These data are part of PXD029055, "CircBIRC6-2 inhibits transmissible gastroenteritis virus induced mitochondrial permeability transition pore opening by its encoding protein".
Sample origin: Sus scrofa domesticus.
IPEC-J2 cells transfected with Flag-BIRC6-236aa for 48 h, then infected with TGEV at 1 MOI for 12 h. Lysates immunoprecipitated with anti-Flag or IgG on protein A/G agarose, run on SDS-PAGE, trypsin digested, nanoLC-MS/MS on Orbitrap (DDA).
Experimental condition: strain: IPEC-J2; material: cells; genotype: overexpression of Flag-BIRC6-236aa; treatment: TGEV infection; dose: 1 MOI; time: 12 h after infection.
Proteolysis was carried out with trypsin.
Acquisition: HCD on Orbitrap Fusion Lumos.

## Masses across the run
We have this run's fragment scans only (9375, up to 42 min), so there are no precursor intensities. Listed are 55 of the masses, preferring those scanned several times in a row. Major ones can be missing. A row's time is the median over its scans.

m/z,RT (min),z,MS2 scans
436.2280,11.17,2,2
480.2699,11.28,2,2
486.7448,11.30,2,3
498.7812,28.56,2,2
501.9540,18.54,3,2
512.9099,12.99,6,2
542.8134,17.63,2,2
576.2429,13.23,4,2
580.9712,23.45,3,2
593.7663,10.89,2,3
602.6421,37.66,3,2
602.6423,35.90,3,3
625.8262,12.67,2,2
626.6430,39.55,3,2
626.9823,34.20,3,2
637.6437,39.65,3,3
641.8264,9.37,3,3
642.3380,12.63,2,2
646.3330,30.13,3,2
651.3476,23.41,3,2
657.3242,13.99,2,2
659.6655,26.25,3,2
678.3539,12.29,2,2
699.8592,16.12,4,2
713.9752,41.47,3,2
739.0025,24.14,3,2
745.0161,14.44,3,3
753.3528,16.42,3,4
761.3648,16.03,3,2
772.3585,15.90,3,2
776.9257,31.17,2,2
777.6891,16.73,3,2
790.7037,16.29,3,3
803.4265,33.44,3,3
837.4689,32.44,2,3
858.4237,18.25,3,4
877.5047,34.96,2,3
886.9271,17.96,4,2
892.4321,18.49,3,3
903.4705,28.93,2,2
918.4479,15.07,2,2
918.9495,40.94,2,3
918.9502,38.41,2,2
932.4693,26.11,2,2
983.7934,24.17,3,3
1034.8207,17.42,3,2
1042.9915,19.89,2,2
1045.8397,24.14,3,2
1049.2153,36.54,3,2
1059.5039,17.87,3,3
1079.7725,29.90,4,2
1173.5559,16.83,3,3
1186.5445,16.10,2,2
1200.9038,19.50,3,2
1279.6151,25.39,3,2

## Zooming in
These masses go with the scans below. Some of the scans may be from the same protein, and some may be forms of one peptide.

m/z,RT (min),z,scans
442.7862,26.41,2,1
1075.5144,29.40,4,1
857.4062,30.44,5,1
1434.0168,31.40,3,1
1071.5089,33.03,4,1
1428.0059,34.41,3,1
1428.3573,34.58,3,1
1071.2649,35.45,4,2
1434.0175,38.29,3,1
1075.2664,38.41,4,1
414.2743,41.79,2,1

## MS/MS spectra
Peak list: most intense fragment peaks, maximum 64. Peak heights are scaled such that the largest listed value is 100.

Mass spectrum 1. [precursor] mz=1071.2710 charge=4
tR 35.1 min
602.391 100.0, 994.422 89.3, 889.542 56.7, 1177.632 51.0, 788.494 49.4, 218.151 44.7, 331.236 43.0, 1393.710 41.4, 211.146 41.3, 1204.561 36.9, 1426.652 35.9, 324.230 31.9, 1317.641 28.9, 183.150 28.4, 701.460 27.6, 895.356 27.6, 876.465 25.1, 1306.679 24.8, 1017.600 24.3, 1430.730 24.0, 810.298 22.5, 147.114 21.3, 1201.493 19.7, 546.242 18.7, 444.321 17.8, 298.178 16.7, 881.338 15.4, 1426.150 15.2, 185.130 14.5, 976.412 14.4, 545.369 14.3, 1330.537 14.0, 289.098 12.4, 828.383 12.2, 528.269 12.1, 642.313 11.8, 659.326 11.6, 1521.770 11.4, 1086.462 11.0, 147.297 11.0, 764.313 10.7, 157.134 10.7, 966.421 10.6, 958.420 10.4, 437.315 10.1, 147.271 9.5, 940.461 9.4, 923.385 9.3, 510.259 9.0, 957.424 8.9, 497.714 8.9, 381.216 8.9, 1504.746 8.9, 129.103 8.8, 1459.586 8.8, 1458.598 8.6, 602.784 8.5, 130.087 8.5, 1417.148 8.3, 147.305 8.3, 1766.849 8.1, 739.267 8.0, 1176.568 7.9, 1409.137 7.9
Shortlist:
1. AIASC(cam)TC(cam)MVPLLLPLSTENGEEEDEQSEC(cam)QTSVGTLLAK at M+1: favoured, 75%
2. AIASC(cam)TC(cam)MVPLLLPLSTEN(deam)GEEEDEQSEC(cam)QTSVGTLLAK: outside chance, 25%
Deamidation and a 13C precursor both add about 1 Da.
Protein: Dual E2 ubiquitin-conjugating enzyme/E3 ubiquitin-protein ligase BIRC6 (A0A4X1TAP8)
Fragment annotation (first sequence): 602.391 [y6], 994.422 [b9], 889.542 [y9], 1177.632 [y11], 788.494 [y8], 218.151 [y2], 331.236 [y3], 1393.710 [y13], 211.146 [int PL], 1204.561 [b11], 1426.652 [y26++ isotope], 324.230 [int PLL], 1317.641 [b12], 183.150 [int PL-CO], 701.460 [y7], 895.356 [b8], 1306.679 [y12], 1017.600 [y10], 1430.730 [b13], 147.114 [y1], 444.321 [y4], 298.178 [int PLS], 1426.150 [y26++], 185.130 [b2], 976.412 [b9-H2O], 545.369 [y5], 289.098 [int C(cam)Q], 528.269 [int PLSTE], 642.313 [int PLSTEN], 1521.770 [y14], 764.313 [b7], 157.134 [a2], 966.421 [a9], 437.315 [int PLLL], 1504.746 [y14-NH3], 129.103 [y1-H2O], 130.087 [y1-NH3], 1417.148 [y26-H2O++], 1176.568 [a11]

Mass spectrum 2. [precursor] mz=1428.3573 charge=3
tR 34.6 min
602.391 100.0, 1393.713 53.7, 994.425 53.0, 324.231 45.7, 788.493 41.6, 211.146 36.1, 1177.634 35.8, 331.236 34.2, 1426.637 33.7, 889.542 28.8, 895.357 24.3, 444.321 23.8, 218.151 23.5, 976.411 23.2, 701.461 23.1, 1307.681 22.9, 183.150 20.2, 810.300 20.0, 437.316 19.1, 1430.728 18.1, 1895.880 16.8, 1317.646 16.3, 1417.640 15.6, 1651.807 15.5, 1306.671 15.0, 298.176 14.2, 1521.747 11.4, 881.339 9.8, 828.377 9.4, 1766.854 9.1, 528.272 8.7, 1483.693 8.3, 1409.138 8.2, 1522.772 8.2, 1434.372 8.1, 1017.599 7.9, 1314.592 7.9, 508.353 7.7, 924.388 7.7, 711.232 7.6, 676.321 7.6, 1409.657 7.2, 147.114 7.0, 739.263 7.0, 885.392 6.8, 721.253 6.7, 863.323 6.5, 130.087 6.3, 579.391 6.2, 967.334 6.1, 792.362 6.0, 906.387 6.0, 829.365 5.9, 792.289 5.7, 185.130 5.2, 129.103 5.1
Shortlist:
1. AIASC(cam)TC(cam)MVPLLLPLSTEN(deam)GEEEDEQSEC(cam)QTSVGTLLAK at M+1: uncertain, 50%
2. AIASC(cam)TC(cam)MVPLLLPLSTENGEEEDEQ(deam)SEC(cam)QTSVGTLLAK at M+1: outside chance, 20%
3. AIASC(cam)TC(cam)MVPLLLPLSTENGEEEDEQSEC(cam)QTSVGTLLAK at M+2: outside chance, 20%
Deamidation and a 13C precursor both add about 1 Da.
Protein: Dual E2 ubiquitin-conjugating enzyme/E3 ubiquitin-protein ligase BIRC6 (A0A4X1TAP8)
Fragment annotation (first sequence): 602.391 [y6], 1393.713 [y13], 994.425 [b9], 324.231 [int PLL], 788.493 [y8], 211.146 [int PL], 1177.634 [y11], 331.236 [y3], 1426.637 [y26++], 889.542 [y9], 895.357 [b8], 444.321 [y4], 218.151 [y2], 976.411 [b9-H2O], 701.461 [y7], 1307.681 [y12 isotope], 183.150 [int PL-CO], 437.316 [int PLLL], 1430.728 [b13], 1317.646 [b12], 1417.640 [y26-H2O++], 1306.671 [y12], 298.176 [int PLS], 528.272 [int PLSTE], 1017.599 [y10], 147.114 [y1], 130.087 [y1-NH3], 185.130 [b2], 129.103 [y1-H2O]

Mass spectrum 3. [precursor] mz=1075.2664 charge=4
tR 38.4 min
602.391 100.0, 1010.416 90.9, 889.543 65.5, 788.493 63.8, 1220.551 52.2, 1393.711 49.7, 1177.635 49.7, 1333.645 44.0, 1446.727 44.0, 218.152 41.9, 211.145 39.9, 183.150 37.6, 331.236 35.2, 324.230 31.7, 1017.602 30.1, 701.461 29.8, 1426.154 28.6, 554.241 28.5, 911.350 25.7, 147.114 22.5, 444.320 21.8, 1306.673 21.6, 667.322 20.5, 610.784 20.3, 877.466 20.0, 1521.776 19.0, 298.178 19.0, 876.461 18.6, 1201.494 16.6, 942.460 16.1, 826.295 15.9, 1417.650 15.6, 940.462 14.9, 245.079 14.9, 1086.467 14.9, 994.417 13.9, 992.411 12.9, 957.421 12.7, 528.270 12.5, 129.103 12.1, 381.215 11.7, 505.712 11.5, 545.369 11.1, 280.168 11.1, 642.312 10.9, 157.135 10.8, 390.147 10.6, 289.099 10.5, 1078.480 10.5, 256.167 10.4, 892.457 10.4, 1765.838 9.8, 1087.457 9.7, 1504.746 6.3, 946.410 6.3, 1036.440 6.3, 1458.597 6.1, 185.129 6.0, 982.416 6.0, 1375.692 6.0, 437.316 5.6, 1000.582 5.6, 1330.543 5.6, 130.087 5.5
Shortlist:
1. AIASC(cam)TC(cam)M(ox)VPLLLPLSTENGEEEDEQSEC(cam)QTSVGTLLAK at M+1: probable, 90%
2. AIASC(cam)TC(cam)M(ox)VPLLLPLSTEN(deam)GEEEDEQSEC(cam)QTSVGTLLAK: outside chance, 5%
Deamidation and a 13C precursor both add about 1 Da.
Protein: Dual E2 ubiquitin-conjugating enzyme/E3 ubiquitin-protein ligase BIRC6 (A0A4X1TAP8)
Fragment annotation (first sequence): 602.391 [y6], 1010.416 [b9], 889.543 [y9], 788.493 [y8], 1220.551 [b11], 1393.711 [y13], 1177.635 [y11], 1333.645 [b12], 1446.727 [b13], 218.152 [y2], 211.145 [int PL], 183.150 [int PL-CO], 331.236 [y3], 324.230 [int PLL], 1017.602 [y10], 701.461 [y7], 1426.154 [y26++], 911.350 [b8], 147.114 [y1], 444.320 [y4], 1306.673 [y12], 1521.776 [y14], 298.178 [int PLS], 1417.650 [y26-NH3++], 245.079 [int ED], 992.411 [b9-H2O], 528.270 [int PLSTE], 129.103 [y1-H2O], 545.369 [y5], 280.168 [int PLS-H2O], 642.312 [int PLSTEN], 157.135 [a2], 390.147 [int C(cam)QT], 289.099 [int C(cam)Q], 256.167 [b3], 1765.838 [y16], 1504.746 [y14-NH3], 185.129 [b2], 982.416 [a9], 1375.692 [y13-H2O], 437.316 [int PLLL], 1000.582 [y10-NH3], 130.087 [y1-NH3]

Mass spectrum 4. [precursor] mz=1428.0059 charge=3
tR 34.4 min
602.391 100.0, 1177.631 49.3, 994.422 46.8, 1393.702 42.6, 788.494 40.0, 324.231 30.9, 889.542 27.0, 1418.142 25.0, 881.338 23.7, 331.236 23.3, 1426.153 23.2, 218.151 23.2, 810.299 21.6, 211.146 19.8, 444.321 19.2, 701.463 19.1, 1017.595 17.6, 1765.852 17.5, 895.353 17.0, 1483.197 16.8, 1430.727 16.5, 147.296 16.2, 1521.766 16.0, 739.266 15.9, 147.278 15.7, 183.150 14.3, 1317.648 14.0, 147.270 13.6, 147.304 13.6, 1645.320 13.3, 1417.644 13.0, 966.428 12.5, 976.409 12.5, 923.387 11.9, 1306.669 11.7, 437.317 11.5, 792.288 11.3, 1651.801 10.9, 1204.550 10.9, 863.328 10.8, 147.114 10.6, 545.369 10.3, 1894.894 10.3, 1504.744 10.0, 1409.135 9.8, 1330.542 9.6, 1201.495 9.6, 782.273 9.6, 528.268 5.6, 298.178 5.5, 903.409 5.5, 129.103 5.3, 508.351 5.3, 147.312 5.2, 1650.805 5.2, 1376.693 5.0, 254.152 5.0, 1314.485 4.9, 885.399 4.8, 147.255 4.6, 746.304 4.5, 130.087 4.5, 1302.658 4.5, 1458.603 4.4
Shortlist:
1. AIASC(cam)TC(cam)MVPLLLPLSTEN(deam)GEEEDEQSEC(cam)QTSVGTLLAK: favoured, 70%
2. AIASC(cam)TC(cam)MVPLLLPLSTENGEEEDEQSEC(cam)QTSVGTLLAK at M+1: outside chance, 15%
Deamidation and a 13C precursor both add about 1 Da.
Protein: Dual E2 ubiquitin-conjugating enzyme/E3 ubiquitin-protein ligase BIRC6 (A0A4X1TAP8)
Fragment annotation (first sequence): 602.391 [y6], 1177.631 [y11], 994.422 [b9], 1393.702 [y13], 788.494 [y8], 324.231 [int PLL], 889.542 [y9], 1418.142 [y26-NH3++], 331.236 [y3], 218.151 [y2], 211.146 [int PL], 444.321 [y4], 701.463 [y7], 1017.595 [y10], 1765.852 [y16], 895.353 [b8], 1483.197 [y27++], 1430.727 [b13], 1521.766 [y14], 183.150 [int PL-CO], 1317.648 [b12], 1417.644 [y26-H2O++], 966.428 [a9], 976.409 [b9-H2O], 1306.669 [y12], 437.317 [int PLLL], 1204.550 [b11], 147.114 [y1], 545.369 [y5], 1894.894 [y17], 1504.744 [y14-NH3], 528.268 [int PLSTE], 298.178 [int PLS], 129.103 [y1-H2O], 1650.805 [y15], 1376.693 [y13-NH3], 746.304 [b7-H2O], 130.087 [y1-NH3]

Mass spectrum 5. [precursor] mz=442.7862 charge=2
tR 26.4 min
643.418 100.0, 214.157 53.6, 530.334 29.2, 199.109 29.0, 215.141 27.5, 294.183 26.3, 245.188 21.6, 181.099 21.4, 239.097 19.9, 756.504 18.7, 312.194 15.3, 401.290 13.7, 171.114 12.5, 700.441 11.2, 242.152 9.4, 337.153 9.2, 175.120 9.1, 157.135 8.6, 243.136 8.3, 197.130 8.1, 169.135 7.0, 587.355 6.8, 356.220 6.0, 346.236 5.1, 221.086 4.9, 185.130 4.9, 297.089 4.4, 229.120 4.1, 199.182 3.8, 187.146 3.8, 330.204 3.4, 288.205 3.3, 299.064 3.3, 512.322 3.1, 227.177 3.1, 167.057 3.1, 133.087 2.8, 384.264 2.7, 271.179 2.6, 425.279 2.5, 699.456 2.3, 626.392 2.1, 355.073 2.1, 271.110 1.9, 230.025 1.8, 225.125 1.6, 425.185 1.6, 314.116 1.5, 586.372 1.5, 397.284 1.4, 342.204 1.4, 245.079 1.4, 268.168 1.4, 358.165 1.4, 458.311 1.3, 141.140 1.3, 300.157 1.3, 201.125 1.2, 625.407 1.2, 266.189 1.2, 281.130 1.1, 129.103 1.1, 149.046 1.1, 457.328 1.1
Shortlist:
1. (cam)-ALLELLR: favoured, 75%
Protein: Dual E2 ubiquitin-conjugating enzyme/E3 ubiquitin-protein ligase BIRC6 (A0A4X1TAP8), if the peptide is right
Fragment annotation: 643.418 [y5], 214.157 [a2], 530.334 [y4], 215.141 [int LE-CO], 756.504 [y6], 401.290 [y3], 242.152 [b2], 175.120 [y1], 243.136 [int LE], 356.220 [int LLE], 199.182 [int LL-CO], 288.205 [y2], 512.322 [y4-H2O], 227.177 [int LL], 384.264 [y3-NH3], 271.179 [y2-NH3], 626.392 [y5-NH3], 225.125 [int LE-H2O], 625.407 [y5-H2O]

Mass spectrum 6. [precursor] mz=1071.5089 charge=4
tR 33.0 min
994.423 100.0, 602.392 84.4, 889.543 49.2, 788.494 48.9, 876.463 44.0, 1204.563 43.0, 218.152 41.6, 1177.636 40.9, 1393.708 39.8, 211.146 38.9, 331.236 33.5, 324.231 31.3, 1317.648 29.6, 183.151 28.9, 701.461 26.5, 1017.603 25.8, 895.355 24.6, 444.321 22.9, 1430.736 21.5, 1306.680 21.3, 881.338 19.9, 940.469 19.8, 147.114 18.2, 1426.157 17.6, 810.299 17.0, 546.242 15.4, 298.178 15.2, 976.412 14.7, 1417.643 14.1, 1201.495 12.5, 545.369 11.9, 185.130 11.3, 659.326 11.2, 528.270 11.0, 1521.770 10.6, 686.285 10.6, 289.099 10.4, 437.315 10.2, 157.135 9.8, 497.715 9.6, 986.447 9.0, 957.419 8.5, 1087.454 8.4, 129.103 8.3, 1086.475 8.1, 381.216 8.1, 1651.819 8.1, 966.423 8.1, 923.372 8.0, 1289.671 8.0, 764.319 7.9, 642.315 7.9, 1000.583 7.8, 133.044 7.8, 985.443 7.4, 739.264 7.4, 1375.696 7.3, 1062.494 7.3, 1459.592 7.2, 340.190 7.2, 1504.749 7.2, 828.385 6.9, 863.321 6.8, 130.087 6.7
Shortlist:
1. AIASC(cam)TC(cam)MVPLLLPLSTEN(deam)GEEEDEQSEC(cam)QTSVGTLLAK at M+1: uncertain, 60%
2. AIASC(cam)TC(cam)MVPLLLPLSTENGEEEDEQSEC(cam)QTSVGTLLAK at M+2: outside chance, 25%
Deamidation and a 13C precursor both add about 1 Da.
Protein: Dual E2 ubiquitin-conjugating enzyme/E3 ubiquitin-protein ligase BIRC6 (A0A4X1TAP8)
Fragment annotation (first sequence): 994.423 [b9], 602.392 [y6], 889.543 [y9], 788.494 [y8], 1204.563 [b11], 218.152 [y2], 1177.636 [y11], 1393.708 [y13], 211.146 [int PL], 331.236 [y3], 324.231 [int PLL], 1317.648 [b12], 183.151 [int PL-CO], 701.461 [y7], 1017.603 [y10], 895.355 [b8], 444.321 [y4], 1430.736 [b13], 1306.680 [y12], 147.114 [y1], 298.178 [int PLS], 976.412 [b9-H2O], 1417.643 [y26-H2O++], 545.369 [y5], 185.130 [b2], 528.270 [int PLSTE], 1521.770 [y14], 289.099 [int C(cam)Q], 437.315 [int PLLL], 157.135 [a2], 129.103 [y1-H2O], 966.423 [a9], 764.319 [b7], 1000.583 [y10-NH3], 133.044 [imm C(cam)], 1375.696 [y13-H2O], 1504.749 [y14-NH3], 130.087 [y1-NH3]

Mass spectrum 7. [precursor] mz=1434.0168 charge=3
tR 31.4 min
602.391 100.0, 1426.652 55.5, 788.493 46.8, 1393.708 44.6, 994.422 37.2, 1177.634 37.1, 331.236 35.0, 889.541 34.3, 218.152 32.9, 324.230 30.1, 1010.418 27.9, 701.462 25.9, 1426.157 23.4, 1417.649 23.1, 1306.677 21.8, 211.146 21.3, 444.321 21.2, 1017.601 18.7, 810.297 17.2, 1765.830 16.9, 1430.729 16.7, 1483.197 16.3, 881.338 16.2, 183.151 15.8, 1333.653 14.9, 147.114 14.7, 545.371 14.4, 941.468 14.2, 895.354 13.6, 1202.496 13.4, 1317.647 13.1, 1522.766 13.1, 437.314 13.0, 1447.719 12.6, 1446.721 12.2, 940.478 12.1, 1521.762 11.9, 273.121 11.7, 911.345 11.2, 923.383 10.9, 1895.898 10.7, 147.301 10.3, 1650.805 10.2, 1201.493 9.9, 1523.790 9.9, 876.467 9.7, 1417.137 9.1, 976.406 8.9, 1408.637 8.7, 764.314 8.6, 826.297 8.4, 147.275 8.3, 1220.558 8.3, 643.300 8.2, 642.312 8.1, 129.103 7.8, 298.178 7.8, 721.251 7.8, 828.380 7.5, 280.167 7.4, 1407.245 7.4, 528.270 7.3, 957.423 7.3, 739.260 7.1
Shortlist:
1. AIASC(cam)TC(cam)M(ox)VPLLLPLSTEN(deam)GEEEDEQSEC(cam)QTSVGTLLAK at M+2: uncertain, 50%
2. AIASC(cam)TC(cam)MVP(ox)LLLPLSTENGEEEDEQSEC(cam)QTSVGTLLAK at M+3: outside chance, 25%
3. AIASC(cam)TC(cam)M(ox)VPLLLPLSTENGEEEDEQSEC(cam)QTSVGTLLAK at M+3: outside chance, 15%
Protein: Dual E2 ubiquitin-conjugating enzyme/E3 ubiquitin-protein ligase BIRC6 (A0A4X1TAP8)
Fragment annotation (first sequence): 602.391 [y6], 1426.652 [y26++], 788.493 [y8], 1393.708 [y13], 1177.634 [y11], 331.236 [y3], 889.541 [y9], 218.152 [y2], 324.230 [int PLL], 1010.418 [b9], 701.462 [y7], 1417.649 [y26-H2O++], 1306.677 [y12], 211.146 [int PL], 444.321 [y4], 1017.601 [y10], 1765.830 [y16], 1483.197 [y27++], 183.151 [int PL-CO], 1333.653 [b12], 147.114 [y1], 545.371 [y5], 1522.766 [y14 isotope], 437.314 [int PLLL], 1447.719 [b13 isotope], 1446.721 [b13], 1521.762 [y14], 911.345 [b8], 1650.805 [y15], 764.314 [b7], 1220.558 [b11], 643.300 [int PLSTEN(deam)], 129.103 [y1-H2O], 298.178 [int PLS], 280.167 [int PLS-H2O], 528.270 [int PLSTE]

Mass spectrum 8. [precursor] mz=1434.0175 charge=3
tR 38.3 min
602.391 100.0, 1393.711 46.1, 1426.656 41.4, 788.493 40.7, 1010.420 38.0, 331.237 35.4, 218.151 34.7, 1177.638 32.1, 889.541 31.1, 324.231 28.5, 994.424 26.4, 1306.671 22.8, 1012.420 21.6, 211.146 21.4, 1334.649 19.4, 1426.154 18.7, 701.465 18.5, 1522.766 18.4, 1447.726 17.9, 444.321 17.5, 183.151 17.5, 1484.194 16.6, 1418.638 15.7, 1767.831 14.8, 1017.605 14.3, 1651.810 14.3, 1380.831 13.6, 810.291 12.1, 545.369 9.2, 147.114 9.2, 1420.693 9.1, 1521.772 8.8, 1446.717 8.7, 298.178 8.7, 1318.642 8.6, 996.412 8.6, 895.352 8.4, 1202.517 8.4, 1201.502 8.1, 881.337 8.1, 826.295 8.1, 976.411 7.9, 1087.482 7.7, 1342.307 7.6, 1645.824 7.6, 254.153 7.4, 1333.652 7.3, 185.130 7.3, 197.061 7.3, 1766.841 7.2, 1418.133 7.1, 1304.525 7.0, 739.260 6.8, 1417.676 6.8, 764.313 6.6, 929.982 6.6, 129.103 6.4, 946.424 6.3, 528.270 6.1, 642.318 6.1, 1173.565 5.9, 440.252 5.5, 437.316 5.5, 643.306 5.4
Shortlist:
1. AIASC(cam)TC(cam)MVP(ox)LLLPLSTENGEEEDEQSEC(cam)QTSVGTLLAK at M+3: favoured, 70%
2. AIASC(cam)TC(cam)M(ox)VPLLLPLSTENGEEEDEQSEC(cam)QTSVGTLLAK at M+3: outside chance, 20%
3. AIASC(cam)TC(cam)M(ox)VPLLLPLSTEN(deam)GEEEDEQSEC(cam)QTSVGTLLAK at M+2: outside chance, 5%
Protein: Dual E2 ubiquitin-conjugating enzyme/E3 ubiquitin-protein ligase BIRC6 (A0A4X1TAP8)
Fragment annotation (first sequence): 602.391 [y6], 1393.711 [y13], 1426.656 [y26++ isotope], 788.493 [y8], 331.237 [y3], 218.151 [y2], 1177.638 [y11], 889.541 [y9], 324.231 [int LLP], 994.424 [b9], 1306.671 [y12], 211.146 [int LP], 1334.649 [b12 isotope], 1426.154 [y26++], 701.465 [y7], 1522.766 [y14 isotope], 1447.726 [b13 isotope], 444.321 [y4], 183.151 [int LP-CO], 1017.605 [y10], 545.369 [y5], 147.114 [y1], 1521.772 [y14], 1446.717 [b13], 298.178 [int PLS], 895.352 [b8], 976.411 [b9-H2O], 1333.652 [b12], 185.130 [b2], 764.313 [b7], 129.103 [y1-H2O], 528.270 [int PLSTE], 642.318 [int PLSTEN], 437.316 [int LLLP]

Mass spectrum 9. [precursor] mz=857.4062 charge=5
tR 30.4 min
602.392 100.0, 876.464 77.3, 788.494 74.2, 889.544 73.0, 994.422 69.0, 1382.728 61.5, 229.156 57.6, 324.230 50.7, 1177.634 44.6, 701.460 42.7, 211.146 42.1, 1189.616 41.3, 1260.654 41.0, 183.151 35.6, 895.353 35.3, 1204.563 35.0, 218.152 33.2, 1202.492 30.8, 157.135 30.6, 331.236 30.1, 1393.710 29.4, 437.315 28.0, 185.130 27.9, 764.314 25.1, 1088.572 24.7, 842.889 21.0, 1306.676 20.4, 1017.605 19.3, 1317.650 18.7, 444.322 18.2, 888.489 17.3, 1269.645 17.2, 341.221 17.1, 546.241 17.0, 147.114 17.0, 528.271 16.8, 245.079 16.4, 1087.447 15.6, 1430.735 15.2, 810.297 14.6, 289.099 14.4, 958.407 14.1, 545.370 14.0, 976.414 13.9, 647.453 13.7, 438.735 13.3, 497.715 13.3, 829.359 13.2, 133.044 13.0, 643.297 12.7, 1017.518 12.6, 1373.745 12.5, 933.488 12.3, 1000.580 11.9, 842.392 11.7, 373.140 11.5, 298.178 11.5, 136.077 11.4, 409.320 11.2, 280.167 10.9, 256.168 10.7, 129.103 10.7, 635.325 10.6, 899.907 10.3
Shortlist:
1. AIASC(cam)TC(cam)MVPLLLPLSTEN(deam)GEEEDEQSEC(cam)QTSVGTLLAK at M+1: favoured, 80%
2. AIASC(cam)TC(cam)MVPLLLPLSTENGEEEDEQSEC(cam)QTSVGTLLAK at M+2: outside chance, 5%
Deamidation and a 13C precursor both add about 1 Da.
Protein: Dual E2 ubiquitin-conjugating enzyme/E3 ubiquitin-protein ligase BIRC6 (A0A4X1TAP8)
Fragment annotation (first sequence): 602.392 [y6], 788.494 [y8], 889.544 [y9], 994.422 [b9], 324.230 [int PLL], 1177.634 [y11], 701.460 [y7], 211.146 [int PL], 183.151 [int PL-CO], 895.353 [b8], 1204.563 [b11], 218.152 [y2], 157.135 [a2], 331.236 [y3], 1393.710 [y13], 437.315 [int PLLL], 185.130 [b2], 764.314 [b7], 1306.676 [y12], 1017.605 [y10], 1317.650 [b12], 444.322 [y4], 147.114 [y1], 528.271 [int PLSTE], 245.079 [int EN(deam)], 1430.735 [b13], 289.099 [int C(cam)Q], 545.370 [y5], 976.414 [b9-H2O], 647.453 [int PLLLPL], 133.044 [imm C(cam)], 643.297 [int PLSTEN(deam)], 1000.580 [y10-NH3], 373.140 [int DEQ], 298.178 [int PLS], 280.167 [int PLS-H2O], 256.168 [b3], 129.103 [y1-H2O]

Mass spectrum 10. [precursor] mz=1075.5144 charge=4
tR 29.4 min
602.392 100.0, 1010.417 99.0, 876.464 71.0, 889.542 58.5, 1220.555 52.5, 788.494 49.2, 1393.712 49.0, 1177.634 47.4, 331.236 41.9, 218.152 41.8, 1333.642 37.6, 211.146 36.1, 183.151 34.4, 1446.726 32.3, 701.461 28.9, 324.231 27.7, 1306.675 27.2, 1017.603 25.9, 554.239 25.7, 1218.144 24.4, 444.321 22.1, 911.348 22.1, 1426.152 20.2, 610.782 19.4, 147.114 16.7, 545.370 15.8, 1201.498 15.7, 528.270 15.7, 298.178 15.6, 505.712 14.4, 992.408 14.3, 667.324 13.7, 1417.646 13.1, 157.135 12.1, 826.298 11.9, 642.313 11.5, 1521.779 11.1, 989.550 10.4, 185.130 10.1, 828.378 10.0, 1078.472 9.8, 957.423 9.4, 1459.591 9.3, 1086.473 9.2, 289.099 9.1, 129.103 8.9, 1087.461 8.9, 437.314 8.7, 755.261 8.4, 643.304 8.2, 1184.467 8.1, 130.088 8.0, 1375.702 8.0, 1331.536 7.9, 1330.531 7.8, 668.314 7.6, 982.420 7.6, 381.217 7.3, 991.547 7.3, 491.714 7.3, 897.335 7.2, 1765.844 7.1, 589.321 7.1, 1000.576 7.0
Shortlist:
1. AIASC(cam)TC(cam)M(ox)VPLLLPLSTENGEEEDEQSEC(cam)QTSVGTLLAK at M+2: probable, 90%
2. AIASC(cam)TC(cam)M(ox)VPLLLPLSTEN(deam)GEEEDEQSEC(cam)QTSVGTLLAK at M+1: outside chance, 5%
Deamidation and a 13C precursor both add about 1 Da.
Protein: Dual E2 ubiquitin-conjugating enzyme/E3 ubiquitin-protein ligase BIRC6 (A0A4X1TAP8)
Fragment annotation (first sequence): 602.392 [y6], 1010.417 [b9], 889.542 [y9], 1220.555 [b11], 788.494 [y8], 1393.712 [y13], 1177.634 [y11], 331.236 [y3], 218.152 [y2], 1333.642 [b12], 211.146 [int PL], 183.151 [int PL-CO], 1446.726 [b13], 701.461 [y7], 324.231 [int PLL], 1306.675 [y12], 1017.603 [y10], 444.321 [y4], 911.348 [b8], 1426.152 [y26++], 147.114 [y1], 545.370 [y5], 528.270 [int PLSTE], 298.178 [int PLS], 992.408 [b9-H2O], 1417.646 [y26-NH3++], 157.135 [a2], 642.313 [int PLSTEN], 1521.779 [y14], 185.130 [b2], 289.099 [int C(cam)Q], 129.103 [y1-H2O], 437.314 [int PLLL], 130.088 [y1-NH3], 1375.702 [y13-H2O], 982.420 [a9], 1765.844 [y16], 589.321 [y11++], 1000.576 [y10-NH3]

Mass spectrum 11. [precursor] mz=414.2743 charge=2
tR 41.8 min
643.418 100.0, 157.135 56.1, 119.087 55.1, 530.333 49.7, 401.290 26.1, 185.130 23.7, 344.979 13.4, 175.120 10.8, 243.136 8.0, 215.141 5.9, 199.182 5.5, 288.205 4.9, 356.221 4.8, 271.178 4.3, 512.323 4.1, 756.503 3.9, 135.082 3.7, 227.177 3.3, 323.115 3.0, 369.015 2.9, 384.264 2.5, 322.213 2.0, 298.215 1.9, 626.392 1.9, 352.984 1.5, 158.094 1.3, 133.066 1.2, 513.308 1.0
Shortlist:
1. ALLELLR: secure, 98%
Protein: Dual E2 ubiquitin-conjugating enzyme/E3 ubiquitin-protein ligase BIRC6 (A0A4X1TAP8)
Fragment annotation: 643.418 [y5], 157.135 [a2], 530.333 [y4], 401.290 [y3], 185.130 [b2], 175.120 [y1], 243.136 [int LE], 215.141 [int LE-CO], 199.182 [int LL-CO], 288.205 [y2], 356.221 [int LLE], 271.178 [y2-NH3], 512.323 [y4-H2O], 756.503 [y6], 227.177 [int LL], 384.264 [y3-NH3], 322.213 [y5++], 298.215 [b3], 626.392 [y5-NH3], 158.094 [y1-NH3], 513.308 [y4-NH3]

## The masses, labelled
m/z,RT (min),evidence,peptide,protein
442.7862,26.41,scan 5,(cam)-ALLELLR (uncertain),"Dual E2 ubiquitin-conjugating enzyme/E3 ubiquitin-protein ligase BIRC6 (A0A4X1TAP8), if the peptide is right"
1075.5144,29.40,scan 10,AIASC(cam)TC(cam)M(ox)VPLLLPLSTENGEEEDEQSEC(cam)QTSVGTLLAK at M+2,Dual E2 ubiquitin-conjugating enzyme/E3 ubiquitin-protein ligase BIRC6 (A0A4X1TAP8)
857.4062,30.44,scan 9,AIASC(cam)TC(cam)MVPLLLPLSTEN(deam)GEEEDEQSEC(cam)QTSVGTLLAK at M+1 (uncertain),Dual E2 ubiquitin-conjugating enzyme/E3 ubiquitin-protein ligase BIRC6 (A0A4X1TAP8)
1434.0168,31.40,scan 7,AIASC(cam)TC(cam)M(ox)VPLLLPLSTEN(deam)GEEEDEQSEC(cam)QTSVGTLLAK at M+2 (modification uncertain),Dual E2 ubiquitin-conjugating enzyme/E3 ubiquitin-protein ligase BIRC6 (A0A4X1TAP8)
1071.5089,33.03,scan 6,AIASC(cam)TC(cam)MVPLLLPLSTEN(deam)GEEEDEQSEC(cam)QTSVGTLLAK at M+1 (uncertain),Dual E2 ubiquitin-conjugating enzyme/E3 ubiquitin-protein ligase BIRC6 (A0A4X1TAP8)
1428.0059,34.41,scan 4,AIASC(cam)TC(cam)MVPLLLPLSTEN(deam)GEEEDEQSEC(cam)QTSVGTLLAK (uncertain),Dual E2 ubiquitin-conjugating enzyme/E3 ubiquitin-protein ligase BIRC6 (A0A4X1TAP8)
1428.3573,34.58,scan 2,AIASC(cam)TC(cam)MVPLLLPLSTEN(deam)GEEEDEQSEC(cam)QTSVGTLLAK at M+1 (uncertain),Dual E2 ubiquitin-conjugating enzyme/E3 ubiquitin-protein ligase BIRC6 (A0A4X1TAP8)
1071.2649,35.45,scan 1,AIASC(cam)TC(cam)MVPLLLPLSTENGEEEDEQSEC(cam)QTSVGTLLAK at M+1 (uncertain),Dual E2 ubiquitin-conjugating enzyme/E3 ubiquitin-protein ligase BIRC6 (A0A4X1TAP8)
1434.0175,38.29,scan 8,AIASC(cam)TC(cam)MVP(ox)LLLPLSTENGEEEDEQSEC(cam)QTSVGTLLAK at M+3 (modification uncertain),Dual E2 ubiquitin-conjugating enzyme/E3 ubiquitin-protein ligase BIRC6 (A0A4X1TAP8)
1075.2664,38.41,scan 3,AIASC(cam)TC(cam)M(ox)VPLLLPLSTENGEEEDEQSEC(cam)QTSVGTLLAK at M+1,Dual E2 ubiquitin-conjugating enzyme/E3 ubiquitin-protein ligase BIRC6 (A0A4X1TAP8)
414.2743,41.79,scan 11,ALLELLR,Dual E2 ubiquitin-conjugating enzyme/E3 ubiquitin-protein ligase BIRC6 (A0A4X1TAP8)

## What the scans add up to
- Scans 1, 2, 3, 4, 6, 7, 8, 9, 10 and 11: 2 peptides of Dual E2 ubiquitin-conjugating enzyme/E3 ubiquitin-protein ligase BIRC6 (A0A4X1TAP8). These scans cover residues 4425-4470 of its 4888 residues. Scan 5 may belong here too.